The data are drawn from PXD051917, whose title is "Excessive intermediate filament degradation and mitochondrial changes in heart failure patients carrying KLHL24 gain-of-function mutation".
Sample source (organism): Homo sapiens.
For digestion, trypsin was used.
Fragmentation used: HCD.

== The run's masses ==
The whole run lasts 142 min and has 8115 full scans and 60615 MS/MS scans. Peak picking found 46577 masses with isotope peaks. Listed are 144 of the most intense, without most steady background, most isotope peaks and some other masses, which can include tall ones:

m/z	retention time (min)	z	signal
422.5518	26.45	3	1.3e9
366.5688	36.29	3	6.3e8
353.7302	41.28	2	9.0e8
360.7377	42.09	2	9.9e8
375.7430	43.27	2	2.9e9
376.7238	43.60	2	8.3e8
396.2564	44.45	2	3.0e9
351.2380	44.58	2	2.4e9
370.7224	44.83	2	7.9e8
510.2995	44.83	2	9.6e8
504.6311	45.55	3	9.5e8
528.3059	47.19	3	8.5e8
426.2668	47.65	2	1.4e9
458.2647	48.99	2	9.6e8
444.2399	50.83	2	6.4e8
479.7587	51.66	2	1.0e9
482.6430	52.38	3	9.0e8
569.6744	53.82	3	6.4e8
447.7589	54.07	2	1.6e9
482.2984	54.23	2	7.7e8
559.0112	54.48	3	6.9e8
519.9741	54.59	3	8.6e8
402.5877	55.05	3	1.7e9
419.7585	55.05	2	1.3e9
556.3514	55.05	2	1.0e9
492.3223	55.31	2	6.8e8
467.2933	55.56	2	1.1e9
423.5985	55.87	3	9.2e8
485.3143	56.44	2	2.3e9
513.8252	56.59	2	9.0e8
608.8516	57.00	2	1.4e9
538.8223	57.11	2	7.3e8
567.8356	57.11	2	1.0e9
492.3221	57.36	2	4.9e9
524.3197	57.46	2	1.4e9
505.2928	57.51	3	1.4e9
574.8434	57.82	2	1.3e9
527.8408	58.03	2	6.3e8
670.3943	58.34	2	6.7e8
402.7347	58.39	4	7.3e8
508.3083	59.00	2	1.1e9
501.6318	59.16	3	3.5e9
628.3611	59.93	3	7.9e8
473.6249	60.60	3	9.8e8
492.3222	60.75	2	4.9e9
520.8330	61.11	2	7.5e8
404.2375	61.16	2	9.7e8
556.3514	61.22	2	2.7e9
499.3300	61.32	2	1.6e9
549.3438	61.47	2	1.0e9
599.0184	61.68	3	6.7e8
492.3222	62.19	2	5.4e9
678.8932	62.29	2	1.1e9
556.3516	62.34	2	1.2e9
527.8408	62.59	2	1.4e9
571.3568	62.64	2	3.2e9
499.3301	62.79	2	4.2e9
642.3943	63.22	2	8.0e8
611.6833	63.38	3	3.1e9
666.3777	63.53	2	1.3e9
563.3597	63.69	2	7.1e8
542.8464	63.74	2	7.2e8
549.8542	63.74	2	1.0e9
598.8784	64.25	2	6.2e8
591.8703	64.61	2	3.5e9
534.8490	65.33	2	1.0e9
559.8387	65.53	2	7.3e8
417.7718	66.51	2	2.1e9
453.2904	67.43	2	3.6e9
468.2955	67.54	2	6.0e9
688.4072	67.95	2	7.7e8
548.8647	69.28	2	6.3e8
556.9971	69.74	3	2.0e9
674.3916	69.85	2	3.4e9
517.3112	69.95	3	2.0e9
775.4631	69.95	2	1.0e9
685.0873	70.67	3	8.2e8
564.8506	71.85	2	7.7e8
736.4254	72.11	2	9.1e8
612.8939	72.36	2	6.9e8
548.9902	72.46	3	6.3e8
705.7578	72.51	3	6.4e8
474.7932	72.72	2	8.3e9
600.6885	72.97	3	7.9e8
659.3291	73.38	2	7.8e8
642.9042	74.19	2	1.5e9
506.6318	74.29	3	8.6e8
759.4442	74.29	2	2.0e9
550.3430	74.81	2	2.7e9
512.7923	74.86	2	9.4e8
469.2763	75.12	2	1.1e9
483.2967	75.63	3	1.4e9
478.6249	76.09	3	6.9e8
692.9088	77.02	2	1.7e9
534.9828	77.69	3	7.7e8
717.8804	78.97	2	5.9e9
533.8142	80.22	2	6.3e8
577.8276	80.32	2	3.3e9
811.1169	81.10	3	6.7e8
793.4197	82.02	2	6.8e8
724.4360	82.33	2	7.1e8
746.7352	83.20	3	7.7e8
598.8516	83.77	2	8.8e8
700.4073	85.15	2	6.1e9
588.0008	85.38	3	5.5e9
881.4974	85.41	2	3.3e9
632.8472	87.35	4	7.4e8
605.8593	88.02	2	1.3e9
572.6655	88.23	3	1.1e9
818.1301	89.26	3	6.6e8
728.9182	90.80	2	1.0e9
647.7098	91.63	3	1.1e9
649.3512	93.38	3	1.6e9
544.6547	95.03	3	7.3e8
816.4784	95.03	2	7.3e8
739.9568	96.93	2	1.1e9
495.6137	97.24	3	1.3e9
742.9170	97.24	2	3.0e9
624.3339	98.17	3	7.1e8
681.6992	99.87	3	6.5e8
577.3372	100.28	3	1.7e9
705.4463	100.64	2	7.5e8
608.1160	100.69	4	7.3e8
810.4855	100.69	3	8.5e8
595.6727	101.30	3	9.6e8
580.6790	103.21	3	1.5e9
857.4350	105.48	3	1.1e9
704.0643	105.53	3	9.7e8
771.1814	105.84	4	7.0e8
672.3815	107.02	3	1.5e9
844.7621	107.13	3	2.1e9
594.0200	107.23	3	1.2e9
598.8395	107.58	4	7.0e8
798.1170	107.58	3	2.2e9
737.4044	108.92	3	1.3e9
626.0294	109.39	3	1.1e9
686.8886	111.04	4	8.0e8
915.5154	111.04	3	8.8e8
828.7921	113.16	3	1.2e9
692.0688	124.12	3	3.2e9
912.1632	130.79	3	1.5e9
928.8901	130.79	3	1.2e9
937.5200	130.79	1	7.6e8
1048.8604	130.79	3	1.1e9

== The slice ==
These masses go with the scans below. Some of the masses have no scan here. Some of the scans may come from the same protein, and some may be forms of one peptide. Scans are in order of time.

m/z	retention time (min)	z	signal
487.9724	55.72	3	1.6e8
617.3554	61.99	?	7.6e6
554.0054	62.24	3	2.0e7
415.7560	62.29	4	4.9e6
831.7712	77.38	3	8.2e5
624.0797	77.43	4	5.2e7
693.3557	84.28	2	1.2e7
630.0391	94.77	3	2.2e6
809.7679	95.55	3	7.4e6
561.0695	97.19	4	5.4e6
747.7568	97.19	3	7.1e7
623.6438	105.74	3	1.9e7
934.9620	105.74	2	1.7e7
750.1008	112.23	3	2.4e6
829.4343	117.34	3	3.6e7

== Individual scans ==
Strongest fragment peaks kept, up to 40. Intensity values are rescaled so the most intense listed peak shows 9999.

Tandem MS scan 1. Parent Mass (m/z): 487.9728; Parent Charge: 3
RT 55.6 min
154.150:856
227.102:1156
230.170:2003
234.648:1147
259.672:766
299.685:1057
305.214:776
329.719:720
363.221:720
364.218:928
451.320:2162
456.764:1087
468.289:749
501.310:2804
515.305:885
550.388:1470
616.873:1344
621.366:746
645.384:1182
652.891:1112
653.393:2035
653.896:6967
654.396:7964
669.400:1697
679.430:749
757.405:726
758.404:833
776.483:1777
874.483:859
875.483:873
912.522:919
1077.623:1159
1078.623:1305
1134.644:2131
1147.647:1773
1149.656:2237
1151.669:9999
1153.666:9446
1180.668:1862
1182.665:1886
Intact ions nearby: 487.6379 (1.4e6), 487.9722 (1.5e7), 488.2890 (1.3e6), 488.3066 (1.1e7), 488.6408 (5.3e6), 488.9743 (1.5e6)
Putative peptide: (tmtpro)-GRPAPEVK(tmtpro) [99%]
Identified fragments:
154.150:856 unassigned
227.102:1156 unassigned
230.170:2003 unassigned
234.648:1147 unassigned
259.672:766 b2 2+
299.685:1057 b3-NH3 2+
305.214:776 cleaved tag
329.719:720 unassigned
363.221:720 unassigned
364.218:928 unassigned
451.320:2162 y1
456.764:1087 b6 2+
468.289:749 unassigned
501.310:2804 b2-NH3
515.305:885 unassigned
550.388:1470 y2
616.873:1344 unassigned
621.366:746 unassigned
645.384:1182 unassigned
652.891:1112 unassigned
653.393:2035 unassigned
653.896:6967 unassigned
654.396:7964 unassigned
669.400:1697 b4-NH3
679.430:749 y3
757.405:726 unassigned
758.404:833 unassigned
776.483:1777 y4
874.483:859 unassigned
875.483:873 unassigned
912.522:919 b6
1077.623:1159 unassigned
1078.623:1305 unassigned
1134.644:2131 unassigned
1147.647:1773 unassigned
1149.656:2237 unassigned
1151.669:9999 unassigned
1153.666:9446 unassigned
1180.668:1862 unassigned
1182.665:1886 unassigned

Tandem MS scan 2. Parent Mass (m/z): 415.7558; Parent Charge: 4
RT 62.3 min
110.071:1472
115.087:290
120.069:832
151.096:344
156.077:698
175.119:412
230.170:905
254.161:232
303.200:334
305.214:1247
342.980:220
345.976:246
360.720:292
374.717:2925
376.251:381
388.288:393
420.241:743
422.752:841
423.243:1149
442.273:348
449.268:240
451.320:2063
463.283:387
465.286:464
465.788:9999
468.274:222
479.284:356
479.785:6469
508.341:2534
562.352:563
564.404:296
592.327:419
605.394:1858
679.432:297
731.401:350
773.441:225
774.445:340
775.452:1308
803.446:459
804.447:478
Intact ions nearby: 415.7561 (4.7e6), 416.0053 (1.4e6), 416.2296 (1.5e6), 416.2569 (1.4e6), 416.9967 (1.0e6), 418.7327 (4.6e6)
Putative peptide: (tmtpro)-ASERPLPPGK(tmtpro) [99%]
Identified fragments:
110.071:1472 unassigned
115.087:290 unassigned
120.069:832 unassigned
151.096:344 unassigned
156.077:698 unassigned
175.119:412 unassigned
230.170:905 unassigned
254.161:232 int. RP
303.200:334 y3 2+
305.214:1247 cleaved tag
342.980:220 unassigned
345.976:246 unassigned
360.720:292 unassigned
374.717:2925 b4 2+
376.251:381 b1
388.288:393 unassigned
420.241:743 unassigned
422.752:841 unassigned
423.243:1149 b5 2+
442.273:348 unassigned
449.268:240 unassigned
451.320:2063 y1
463.283:387 b2
465.286:464 unassigned
465.788:9999 unassigned
468.274:222 unassigned
479.284:356 unassigned
479.785:6469 b6 2+
508.341:2534 y2
562.352:563 unassigned
564.404:296 unassigned
592.327:419 b3
605.394:1858 y3
679.432:297 unassigned
731.401:350 b4-NH3
773.441:225 unassigned
774.445:340 unassigned
775.452:1308 unassigned
803.446:459 unassigned
804.447:478 unassigned

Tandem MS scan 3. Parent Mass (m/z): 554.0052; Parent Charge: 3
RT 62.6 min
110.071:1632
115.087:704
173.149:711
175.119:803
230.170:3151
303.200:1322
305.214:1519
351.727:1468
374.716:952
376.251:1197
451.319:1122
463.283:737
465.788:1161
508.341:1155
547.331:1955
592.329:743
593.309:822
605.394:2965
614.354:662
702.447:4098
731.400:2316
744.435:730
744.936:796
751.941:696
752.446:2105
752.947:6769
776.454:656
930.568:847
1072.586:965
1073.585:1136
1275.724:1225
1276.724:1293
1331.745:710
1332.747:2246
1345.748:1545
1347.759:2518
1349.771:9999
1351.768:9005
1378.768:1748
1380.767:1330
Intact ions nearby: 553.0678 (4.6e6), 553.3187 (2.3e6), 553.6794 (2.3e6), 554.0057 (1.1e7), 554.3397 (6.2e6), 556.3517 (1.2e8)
Same neutral mass as scan 2, at another charge and at about the same time. Recurring here: that scan's b1, b2, b3, b4 2+, y1, y2, y3 and y3 2+.
Putative peptide: (tmtpro)-ASERPLPPGK(tmtpro) [99%]
Identified fragments:
110.071:1632 unassigned
115.087:704 unassigned
173.149:711 unassigned
175.119:803 unassigned
230.170:3151 unassigned
303.200:1322 y3 2+
305.214:1519 cleaved tag
351.727:1468 y4 2+
374.716:952 b4 2+
376.251:1197 b1
451.319:1122 y1
463.283:737 b2
465.788:1161 unassigned
508.341:1155 y2
547.331:1955 unassigned
592.329:743 b3
593.309:822 unassigned
605.394:2965 y3
614.354:662 unassigned
702.447:4098 y4
731.400:2316 b4-NH3
744.435:730 unassigned
744.936:796 unassigned
751.941:696 unassigned
752.446:2105 unassigned
752.947:6769 unassigned
776.454:656 unassigned
930.568:847 unassigned
1072.586:965 unassigned
1073.585:1136 unassigned
1275.724:1225 unassigned
1276.724:1293 unassigned
1331.745:710 unassigned
1332.747:2246 unassigned
1345.748:1545 unassigned
1347.759:2518 unassigned
1349.771:9999 unassigned
1351.768:9005 unassigned
1378.768:1748 unassigned
1380.767:1330 unassigned

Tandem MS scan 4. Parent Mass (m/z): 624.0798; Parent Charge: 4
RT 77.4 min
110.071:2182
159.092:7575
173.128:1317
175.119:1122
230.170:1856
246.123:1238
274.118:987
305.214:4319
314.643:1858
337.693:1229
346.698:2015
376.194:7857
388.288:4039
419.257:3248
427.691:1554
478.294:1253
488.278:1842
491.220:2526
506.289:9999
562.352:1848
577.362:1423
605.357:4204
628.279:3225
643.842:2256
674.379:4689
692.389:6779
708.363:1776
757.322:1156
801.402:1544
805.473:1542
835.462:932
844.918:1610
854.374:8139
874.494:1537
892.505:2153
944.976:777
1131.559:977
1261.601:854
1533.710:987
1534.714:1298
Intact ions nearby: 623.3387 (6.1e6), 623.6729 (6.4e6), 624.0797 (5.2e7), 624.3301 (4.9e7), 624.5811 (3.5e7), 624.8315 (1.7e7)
Putative peptide: (tmtpro)-NSVSLSWEK(tmtpro)PEHDGGSR [99%]
Identified fragments:
110.071:2182 imm(H)
159.092:7575 imm(W)
173.128:1317 unassigned
175.119:1122 y1
230.170:1856 unassigned
246.123:1238 int. SW-CO
274.118:987 int. SW
305.214:4319 cleaved tag
314.643:1858 y6 2+
337.693:1229 unassigned
346.698:2015 unassigned
376.194:7857 y4
388.288:4039 unassigned
419.257:3248 b1
427.691:1554 y8 2+
478.294:1253 a2
488.278:1842 b2-H2O
491.220:2526 y5
506.289:9999 b2
562.352:1848 int. EK(tmtpro)
577.362:1423 a3
605.357:4204 b3
628.279:3225 y6
643.842:2256 y9 2+
674.379:4689 b4-H2O
692.389:6779 b4
708.363:1776 y10 2+
757.322:1156 y7
801.402:1544 y11 2+
805.473:1542 b5
835.462:932 int. SWEK(tmtpro)
844.918:1610 y12 2+
854.374:8139 y8
874.494:1537 b6-H2O
892.505:2153 b6
944.976:777 y14 2+
1131.559:977 unassigned
1261.601:854 unassigned
1533.710:987 unassigned
1534.714:1298 unassigned

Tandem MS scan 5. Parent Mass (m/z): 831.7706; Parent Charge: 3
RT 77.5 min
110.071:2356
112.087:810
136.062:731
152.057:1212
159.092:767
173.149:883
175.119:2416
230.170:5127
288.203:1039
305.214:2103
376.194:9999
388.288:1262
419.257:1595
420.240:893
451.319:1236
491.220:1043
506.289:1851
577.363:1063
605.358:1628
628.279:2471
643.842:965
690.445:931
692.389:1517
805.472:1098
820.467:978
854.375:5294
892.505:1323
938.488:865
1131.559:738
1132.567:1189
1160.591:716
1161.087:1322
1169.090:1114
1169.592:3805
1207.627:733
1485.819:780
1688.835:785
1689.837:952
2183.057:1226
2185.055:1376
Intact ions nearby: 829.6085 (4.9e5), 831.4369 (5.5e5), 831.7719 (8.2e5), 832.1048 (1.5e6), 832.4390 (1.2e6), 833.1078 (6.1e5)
The same neutral mass as scan 4, in a different charge state and at about the same time. Recurring here: that scan's b5, b6, y1, y4, y5, y6, y8 and y9 2+.
Putative peptide: (tmtpro)-NSVSLSWEK(tmtpro)PEHDGGSR [99%]
Identified fragments:
110.071:2356 imm(H)
112.087:810 imm(R-NH3)
136.062:731 unassigned
152.057:1212 unassigned
159.092:767 imm(W)
173.149:883 unassigned
175.119:2416 y1
230.170:5127 unassigned
288.203:1039 unassigned
305.214:2103 cleaved tag
376.194:9999 y4
388.288:1262 unassigned
419.257:1595 b1
420.240:893 unassigned
451.319:1236 unassigned
491.220:1043 y5
506.289:1851 b2
577.363:1063 a3
605.358:1628 b3
628.279:2471 y6
643.842:965 y9 2+
690.445:931 unassigned
692.389:1517 b4
805.472:1098 b5
820.467:978 b9 2+
854.375:5294 y8
892.505:1323 b6
938.488:865 unassigned
1131.559:738 unassigned
1132.567:1189 unassigned
1160.591:716 unassigned
1161.087:1322 unassigned
1169.090:1114 unassigned
1169.592:3805 unassigned
1207.627:733 b8
1485.819:780 unassigned
1688.835:785 y12
1689.837:952 y12 isotope
2183.057:1226 unassigned
2185.055:1376 unassigned

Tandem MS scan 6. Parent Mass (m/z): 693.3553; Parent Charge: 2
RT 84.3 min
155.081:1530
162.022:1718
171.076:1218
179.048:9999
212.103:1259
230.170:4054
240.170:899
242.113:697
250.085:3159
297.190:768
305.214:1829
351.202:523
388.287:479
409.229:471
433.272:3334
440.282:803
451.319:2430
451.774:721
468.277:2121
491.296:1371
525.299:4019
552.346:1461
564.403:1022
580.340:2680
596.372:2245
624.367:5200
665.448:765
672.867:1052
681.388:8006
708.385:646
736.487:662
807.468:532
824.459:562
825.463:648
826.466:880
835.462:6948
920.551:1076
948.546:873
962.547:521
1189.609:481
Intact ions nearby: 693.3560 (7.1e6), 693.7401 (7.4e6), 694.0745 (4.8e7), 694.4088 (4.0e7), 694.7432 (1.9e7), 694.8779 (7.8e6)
Putative peptide: (tmtpro)-YGVGPGITSAC(cam) [99%]
Identified fragments:
155.081:1530 int. GP
162.022:1718 unassigned
171.076:1218 unassigned
179.048:9999 y1
212.103:1259 int. GPG
230.170:4054 unassigned
240.170:899 unassigned
242.113:697 unassigned
250.085:3159 y2
297.190:768 unassigned
305.214:1829 cleaved tag
351.202:523 unassigned
388.287:479 unassigned
409.229:471 unassigned
433.272:3334 unassigned
440.282:803 a1
451.319:2430 unassigned
451.774:721 unassigned
468.277:2121 b1
491.296:1371 unassigned
525.299:4019 b2
552.346:1461 unassigned
564.403:1022 unassigned
580.340:2680 unassigned
596.372:2245 a3
624.367:5200 b3
665.448:765 unassigned
672.867:1052 unassigned
681.388:8006 b4
708.385:646 unassigned
736.487:662 unassigned
807.468:532 a6
824.459:562 unassigned
825.463:648 unassigned
826.466:880 unassigned
835.462:6948 b6
920.551:1076 a7
948.546:873 b7
962.547:521 unassigned
1189.609:481 unassigned

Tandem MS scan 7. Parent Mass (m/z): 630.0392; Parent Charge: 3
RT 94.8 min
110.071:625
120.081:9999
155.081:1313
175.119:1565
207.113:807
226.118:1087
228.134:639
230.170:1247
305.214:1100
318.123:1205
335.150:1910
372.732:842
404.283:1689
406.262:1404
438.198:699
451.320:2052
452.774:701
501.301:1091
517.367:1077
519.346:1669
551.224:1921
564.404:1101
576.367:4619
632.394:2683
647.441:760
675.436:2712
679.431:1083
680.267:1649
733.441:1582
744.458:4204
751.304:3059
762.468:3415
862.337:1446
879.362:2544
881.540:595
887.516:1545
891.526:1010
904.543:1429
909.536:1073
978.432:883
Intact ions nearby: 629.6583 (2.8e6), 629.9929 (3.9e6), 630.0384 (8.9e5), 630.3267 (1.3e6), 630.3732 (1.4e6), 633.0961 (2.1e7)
Putative peptide: (tmtpro)-VLDTPGPPQDLK(tmtpro) [99%]
Identified fragments:
110.071:625 unassigned
120.081:9999 unassigned
155.081:1313 unassigned
175.119:1565 unassigned
207.113:807 unassigned
226.118:1087 unassigned
228.134:639 unassigned
230.170:1247 unassigned
305.214:1100 cleaved tag
318.123:1205 unassigned
335.150:1910 unassigned
372.732:842 unassigned
404.283:1689 b1
406.262:1404 unassigned
438.198:699 int. PPQD
451.320:2052 y1
452.774:701 y5 2+
501.301:1091 y6 2+
517.367:1077 b2
519.346:1669 unassigned
551.224:1921 unassigned
564.404:1101 y2
576.367:4619 unassigned
632.394:2683 b3
647.441:760 unassigned
675.436:2712 unassigned
679.431:1083 y3
680.267:1649 unassigned
733.441:1582 b4
744.458:4204 unassigned
751.304:3059 unassigned
762.468:3415 unassigned
862.337:1446 unassigned
879.362:2544 unassigned
881.540:595 unassigned
887.516:1545 b6
891.526:1010 unassigned
904.543:1429 y5
909.536:1073 unassigned
978.432:883 unassigned
Likely interfering peptide: (tmtpro)-TLGVSFVQAESEC(cam)R/3 at m/z 629.66, with 175.12 is y1; 335.15 is y2; 519.35 is b2; 551.22 is y4; 576.37 is b3; 675.44 is b4; 680.27 is y5; 751.30 is y6; 762.47 is b5; 879.36 is y7; 909.54 is b6; 978.43 is y8

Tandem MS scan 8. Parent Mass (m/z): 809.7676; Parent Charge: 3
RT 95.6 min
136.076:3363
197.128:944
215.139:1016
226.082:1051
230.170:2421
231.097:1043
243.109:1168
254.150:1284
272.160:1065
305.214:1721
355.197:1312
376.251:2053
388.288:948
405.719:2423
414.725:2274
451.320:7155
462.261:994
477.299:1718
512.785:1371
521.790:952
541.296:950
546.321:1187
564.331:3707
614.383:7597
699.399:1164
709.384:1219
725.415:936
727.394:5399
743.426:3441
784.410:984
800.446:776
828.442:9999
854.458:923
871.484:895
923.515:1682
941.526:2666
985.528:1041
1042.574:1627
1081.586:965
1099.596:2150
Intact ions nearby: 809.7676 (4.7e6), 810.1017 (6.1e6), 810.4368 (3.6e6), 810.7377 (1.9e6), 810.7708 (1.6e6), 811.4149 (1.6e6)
Putative peptide: (tmtpro)-ATSYTITGLTENQEYK(tmtpro) [99%]
Identified fragments:
136.076:3363 imm(Y)
197.128:944 int. TI-H2O
215.139:1016 int. TI
226.082:1051 unassigned
230.170:2421 unassigned
231.097:1043 int. TE
243.109:1168 int. NQ
254.150:1284 int. ITG-H2O
272.160:1065 int. ITG
305.214:1721 cleaved tag
355.197:1312 unassigned
376.251:2053 b1
388.288:948 unassigned
405.719:2423 unassigned
414.725:2274 unassigned
451.320:7155 y1
462.261:994 unassigned
477.299:1718 b2
512.785:1371 unassigned
521.790:952 unassigned
541.296:950 unassigned
546.321:1187 b3-H2O
564.331:3707 b3
614.383:7597 y2
699.399:1164 a4
709.384:1219 b4-H2O
725.415:936 y3-H2O
727.394:5399 b4
743.426:3441 y3
784.410:984 unassigned
800.446:776 a5
828.442:9999 b5
854.458:923 y4-NH3
871.484:895 y4
923.515:1682 b6-H2O
941.526:2666 b6
985.528:1041 y5
1042.574:1627 b7
1081.586:965 b8-H2O
1099.596:2150 b8

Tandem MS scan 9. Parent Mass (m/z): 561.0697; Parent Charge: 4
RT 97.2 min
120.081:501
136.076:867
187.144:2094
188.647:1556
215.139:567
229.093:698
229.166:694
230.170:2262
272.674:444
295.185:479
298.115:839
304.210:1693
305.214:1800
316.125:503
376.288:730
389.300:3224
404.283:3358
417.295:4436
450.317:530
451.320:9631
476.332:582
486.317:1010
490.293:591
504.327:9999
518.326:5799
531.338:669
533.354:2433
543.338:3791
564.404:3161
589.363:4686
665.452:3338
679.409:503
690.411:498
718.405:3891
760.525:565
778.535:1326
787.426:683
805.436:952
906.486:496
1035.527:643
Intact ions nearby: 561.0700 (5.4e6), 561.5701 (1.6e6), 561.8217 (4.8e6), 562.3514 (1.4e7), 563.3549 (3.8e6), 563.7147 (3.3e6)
Putative peptide: (tmtpro)-VNAESTENNSLLTIK(tmtpro) [99%]
Identified fragments:
120.081:501 unassigned
136.076:867 unassigned
187.144:2094 int. LT-CO
188.647:1556 unassigned
215.139:567 int. LT
229.093:698 int. NN
229.166:694 unassigned
230.170:2262 unassigned
272.674:444 unassigned
295.185:479 unassigned
298.115:839 int. NNS-H2O
304.210:1693 unassigned
305.214:1800 cleaved tag
316.125:503 int. NNS
376.288:730 a1
389.300:3224 unassigned
404.283:3358 b1
417.295:4436 unassigned
450.317:530 unassigned
451.320:9631 y1
476.332:582 unassigned
486.317:1010 unassigned
490.293:591 unassigned
504.327:9999 unassigned
518.326:5799 b2
531.338:669 unassigned
533.354:2433 unassigned
543.338:3791 unassigned
564.404:3161 y2
589.363:4686 b3
665.452:3338 y3
679.409:503 unassigned
690.411:498 a4
718.405:3891 b4
760.525:565 y4-H2O
778.535:1326 y4
787.426:683 b5-H2O
805.436:952 b5
906.486:496 b6
1035.527:643 b7

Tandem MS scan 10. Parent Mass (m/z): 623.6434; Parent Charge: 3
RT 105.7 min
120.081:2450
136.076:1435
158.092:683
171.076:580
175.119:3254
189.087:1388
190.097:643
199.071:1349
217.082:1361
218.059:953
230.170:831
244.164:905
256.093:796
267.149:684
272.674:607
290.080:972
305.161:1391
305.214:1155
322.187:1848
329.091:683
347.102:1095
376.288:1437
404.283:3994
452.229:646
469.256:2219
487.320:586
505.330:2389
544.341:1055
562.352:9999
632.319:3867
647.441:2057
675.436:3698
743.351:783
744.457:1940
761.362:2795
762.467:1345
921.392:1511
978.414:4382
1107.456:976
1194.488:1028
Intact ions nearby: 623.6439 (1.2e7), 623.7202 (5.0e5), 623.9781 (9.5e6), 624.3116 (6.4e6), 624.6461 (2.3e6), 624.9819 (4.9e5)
Putative peptide: (tmtpro)-VTGLSEGC(cam)EYFFR [99%]
Identified fragments:
120.081:2450 imm(F)
136.076:1435 imm(Y)
158.092:683 y1-NH3
171.076:580 unassigned
175.119:3254 y1
189.087:1388 int. SE-CO
190.097:643 unassigned
199.071:1349 int. SE-H2O
217.082:1361 int. SE
218.059:953 int. GC(cam)
230.170:831 unassigned
244.164:905 unassigned
256.093:796 unassigned
267.149:684 unassigned
272.674:607 unassigned
290.080:972 int. C(cam)E
305.161:1391 y2-NH3
305.214:1155 cleaved tag
322.187:1848 y2
329.091:683 int. EGC(cam)-H2O
347.102:1095 int. EGC(cam)
376.288:1437 a1
404.283:3994 b1
452.229:646 y3-NH3
469.256:2219 y3
487.320:586 b2-H2O
505.330:2389 b2
544.341:1055 b3-H2O
562.352:9999 b3
632.319:3867 y4
647.441:2057 a4
675.436:3698 b4
743.351:783 y5-H2O
744.457:1940 b5-H2O
761.362:2795 y5
762.467:1345 b5
921.392:1511 y6
978.414:4382 y7
1107.456:976 y8
1194.488:1028 y9

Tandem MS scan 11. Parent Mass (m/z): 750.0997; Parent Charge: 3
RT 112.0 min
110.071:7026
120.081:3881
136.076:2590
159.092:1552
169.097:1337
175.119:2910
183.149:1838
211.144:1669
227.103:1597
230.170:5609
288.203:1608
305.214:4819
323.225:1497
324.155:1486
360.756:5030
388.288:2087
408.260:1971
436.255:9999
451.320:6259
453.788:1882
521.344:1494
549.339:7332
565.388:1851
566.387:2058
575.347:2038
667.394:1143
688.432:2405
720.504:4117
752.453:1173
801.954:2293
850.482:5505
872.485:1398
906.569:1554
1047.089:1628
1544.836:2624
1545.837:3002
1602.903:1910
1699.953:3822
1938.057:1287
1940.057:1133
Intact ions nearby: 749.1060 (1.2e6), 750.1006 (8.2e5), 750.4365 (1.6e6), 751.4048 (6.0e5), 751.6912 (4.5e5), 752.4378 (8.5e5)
Putative peptide: (tmtpro)-MLPPEIELDADLRK(tmtpro) [99%]
Identified fragments:
110.071:7026 unassigned
120.081:3881 unassigned
136.076:2590 unassigned
159.092:1552 unassigned
169.097:1337 unassigned
175.119:2910 unassigned
183.149:1838 int. LP-CO
211.144:1669 int. LP
227.103:1597 int. PE
230.170:5609 unassigned
288.203:1608 unassigned
305.214:4819 cleaved tag
323.225:1497 unassigned
324.155:1486 int. PPE
360.756:5030 y3 2+
388.288:2087 unassigned
408.260:1971 a1
436.255:9999 b1
451.320:6259 y1
453.788:1882 y5 2+
521.344:1494 a2
549.339:7332 b2
565.388:1851 unassigned
566.387:2058 unassigned
575.347:2038 unassigned
667.394:1143 unassigned
688.432:2405 unassigned
720.504:4117 y3
752.453:1173 unassigned
801.954:2293 y11 2+
850.482:5505 y12 2+
872.485:1398 b5
906.569:1554 y5
1047.089:1628 unassigned
1544.836:2624 unassigned
1545.837:3002 unassigned
1602.903:1910 y11
1699.953:3822 y12
1938.057:1287 unassigned
1940.057:1133 unassigned

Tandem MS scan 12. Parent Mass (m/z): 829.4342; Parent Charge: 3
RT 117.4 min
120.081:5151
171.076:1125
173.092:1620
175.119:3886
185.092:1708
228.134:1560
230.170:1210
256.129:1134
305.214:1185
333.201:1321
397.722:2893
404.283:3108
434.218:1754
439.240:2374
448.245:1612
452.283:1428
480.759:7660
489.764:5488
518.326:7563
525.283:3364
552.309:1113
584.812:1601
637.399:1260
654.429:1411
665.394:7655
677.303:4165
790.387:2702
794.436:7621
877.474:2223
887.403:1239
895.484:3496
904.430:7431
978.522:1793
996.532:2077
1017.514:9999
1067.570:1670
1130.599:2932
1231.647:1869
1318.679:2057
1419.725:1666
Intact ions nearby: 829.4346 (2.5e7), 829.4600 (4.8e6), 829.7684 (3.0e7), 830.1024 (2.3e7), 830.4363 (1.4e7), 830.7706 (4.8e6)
Putative peptide: (tmtpro)-VNFETTATSTILNINEC(cam)VR [99%]
Identified fragments:
120.081:5151 imm(F)
171.076:1125 unassigned
173.092:1620 int. TA
175.119:3886 y1
185.092:1708 unassigned
228.134:1560 int. LN
230.170:1210 unassigned
256.129:1134 unassigned
305.214:1185 cleaved tag
333.201:1321 unassigned
397.722:2893 unassigned
404.283:3108 b1
434.218:1754 y3
439.240:2374 unassigned
448.245:1612 unassigned
452.283:1428 unassigned
480.759:7660 unassigned
489.764:5488 unassigned
518.326:7563 b2
525.283:3364 unassigned
552.309:1113 unassigned
584.812:1601 unassigned
637.399:1260 a3
654.429:1411 unassigned
665.394:7655 b3
677.303:4165 y5
790.387:2702 y6
794.436:7621 b4
877.474:2223 b5-H2O
887.403:1239 y7-NH3
895.484:3496 b5
904.430:7431 y7
978.522:1793 b6-H2O
996.532:2077 b6
1017.514:9999 y8
1067.570:1670 b7
1130.599:2932 y9
1231.647:1869 y10
1318.679:2057 y11
1419.725:1666 y12

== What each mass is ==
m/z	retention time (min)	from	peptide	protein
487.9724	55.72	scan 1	(tmtpro)-GRPAPEVK(tmtpro)	TTN
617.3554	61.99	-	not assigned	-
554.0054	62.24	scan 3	(tmtpro)-ASERPLPPGK(tmtpro)	TTN
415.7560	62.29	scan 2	(tmtpro)-ASERPLPPGK(tmtpro)	TTN
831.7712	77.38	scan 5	(tmtpro)-NSVSLSWEK(tmtpro)PEHDGGSR	TTN
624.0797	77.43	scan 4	(tmtpro)-NSVSLSWEK(tmtpro)PEHDGGSR	TTN
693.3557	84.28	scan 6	(tmtpro)-YGVGPGITSAC(cam)	TTN
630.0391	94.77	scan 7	(tmtpro)-VLDTPGPPQDLK(tmtpro)	TTN
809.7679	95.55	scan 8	(tmtpro)-ATSYTITGLTENQEYK(tmtpro)	TTN
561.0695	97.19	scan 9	(tmtpro)-VNAESTENNSLLTIK(tmtpro)	TTN
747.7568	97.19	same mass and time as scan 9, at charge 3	(tmtpro)-VNAESTENNSLLTIK(tmtpro)	TTN
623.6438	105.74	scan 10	(tmtpro)-VTGLSEGC(cam)EYFFR	TTN
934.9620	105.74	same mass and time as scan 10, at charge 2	(tmtpro)-VTGLSEGC(cam)EYFFR	TTN
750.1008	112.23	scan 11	(tmtpro)-MLPPEIELDADLRK(tmtpro)	TTN
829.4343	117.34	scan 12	(tmtpro)-VNFETTATSTILNINEC(cam)VR	TTN

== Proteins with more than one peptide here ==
- Scans 1, 2, 3, 4, 5, 6, 7, 8, 9, 10, 11 and 12: 10 peptides of Titin (TTN, Q8WZ42). These scans cover residues 21855-21867, 22039-22057, 22166-22176, 22740-22755, 22782-22795, 22813-22820, 22875-22886, 22972-22981, 22990-23006 and 23121-23135 of its 34350 residues.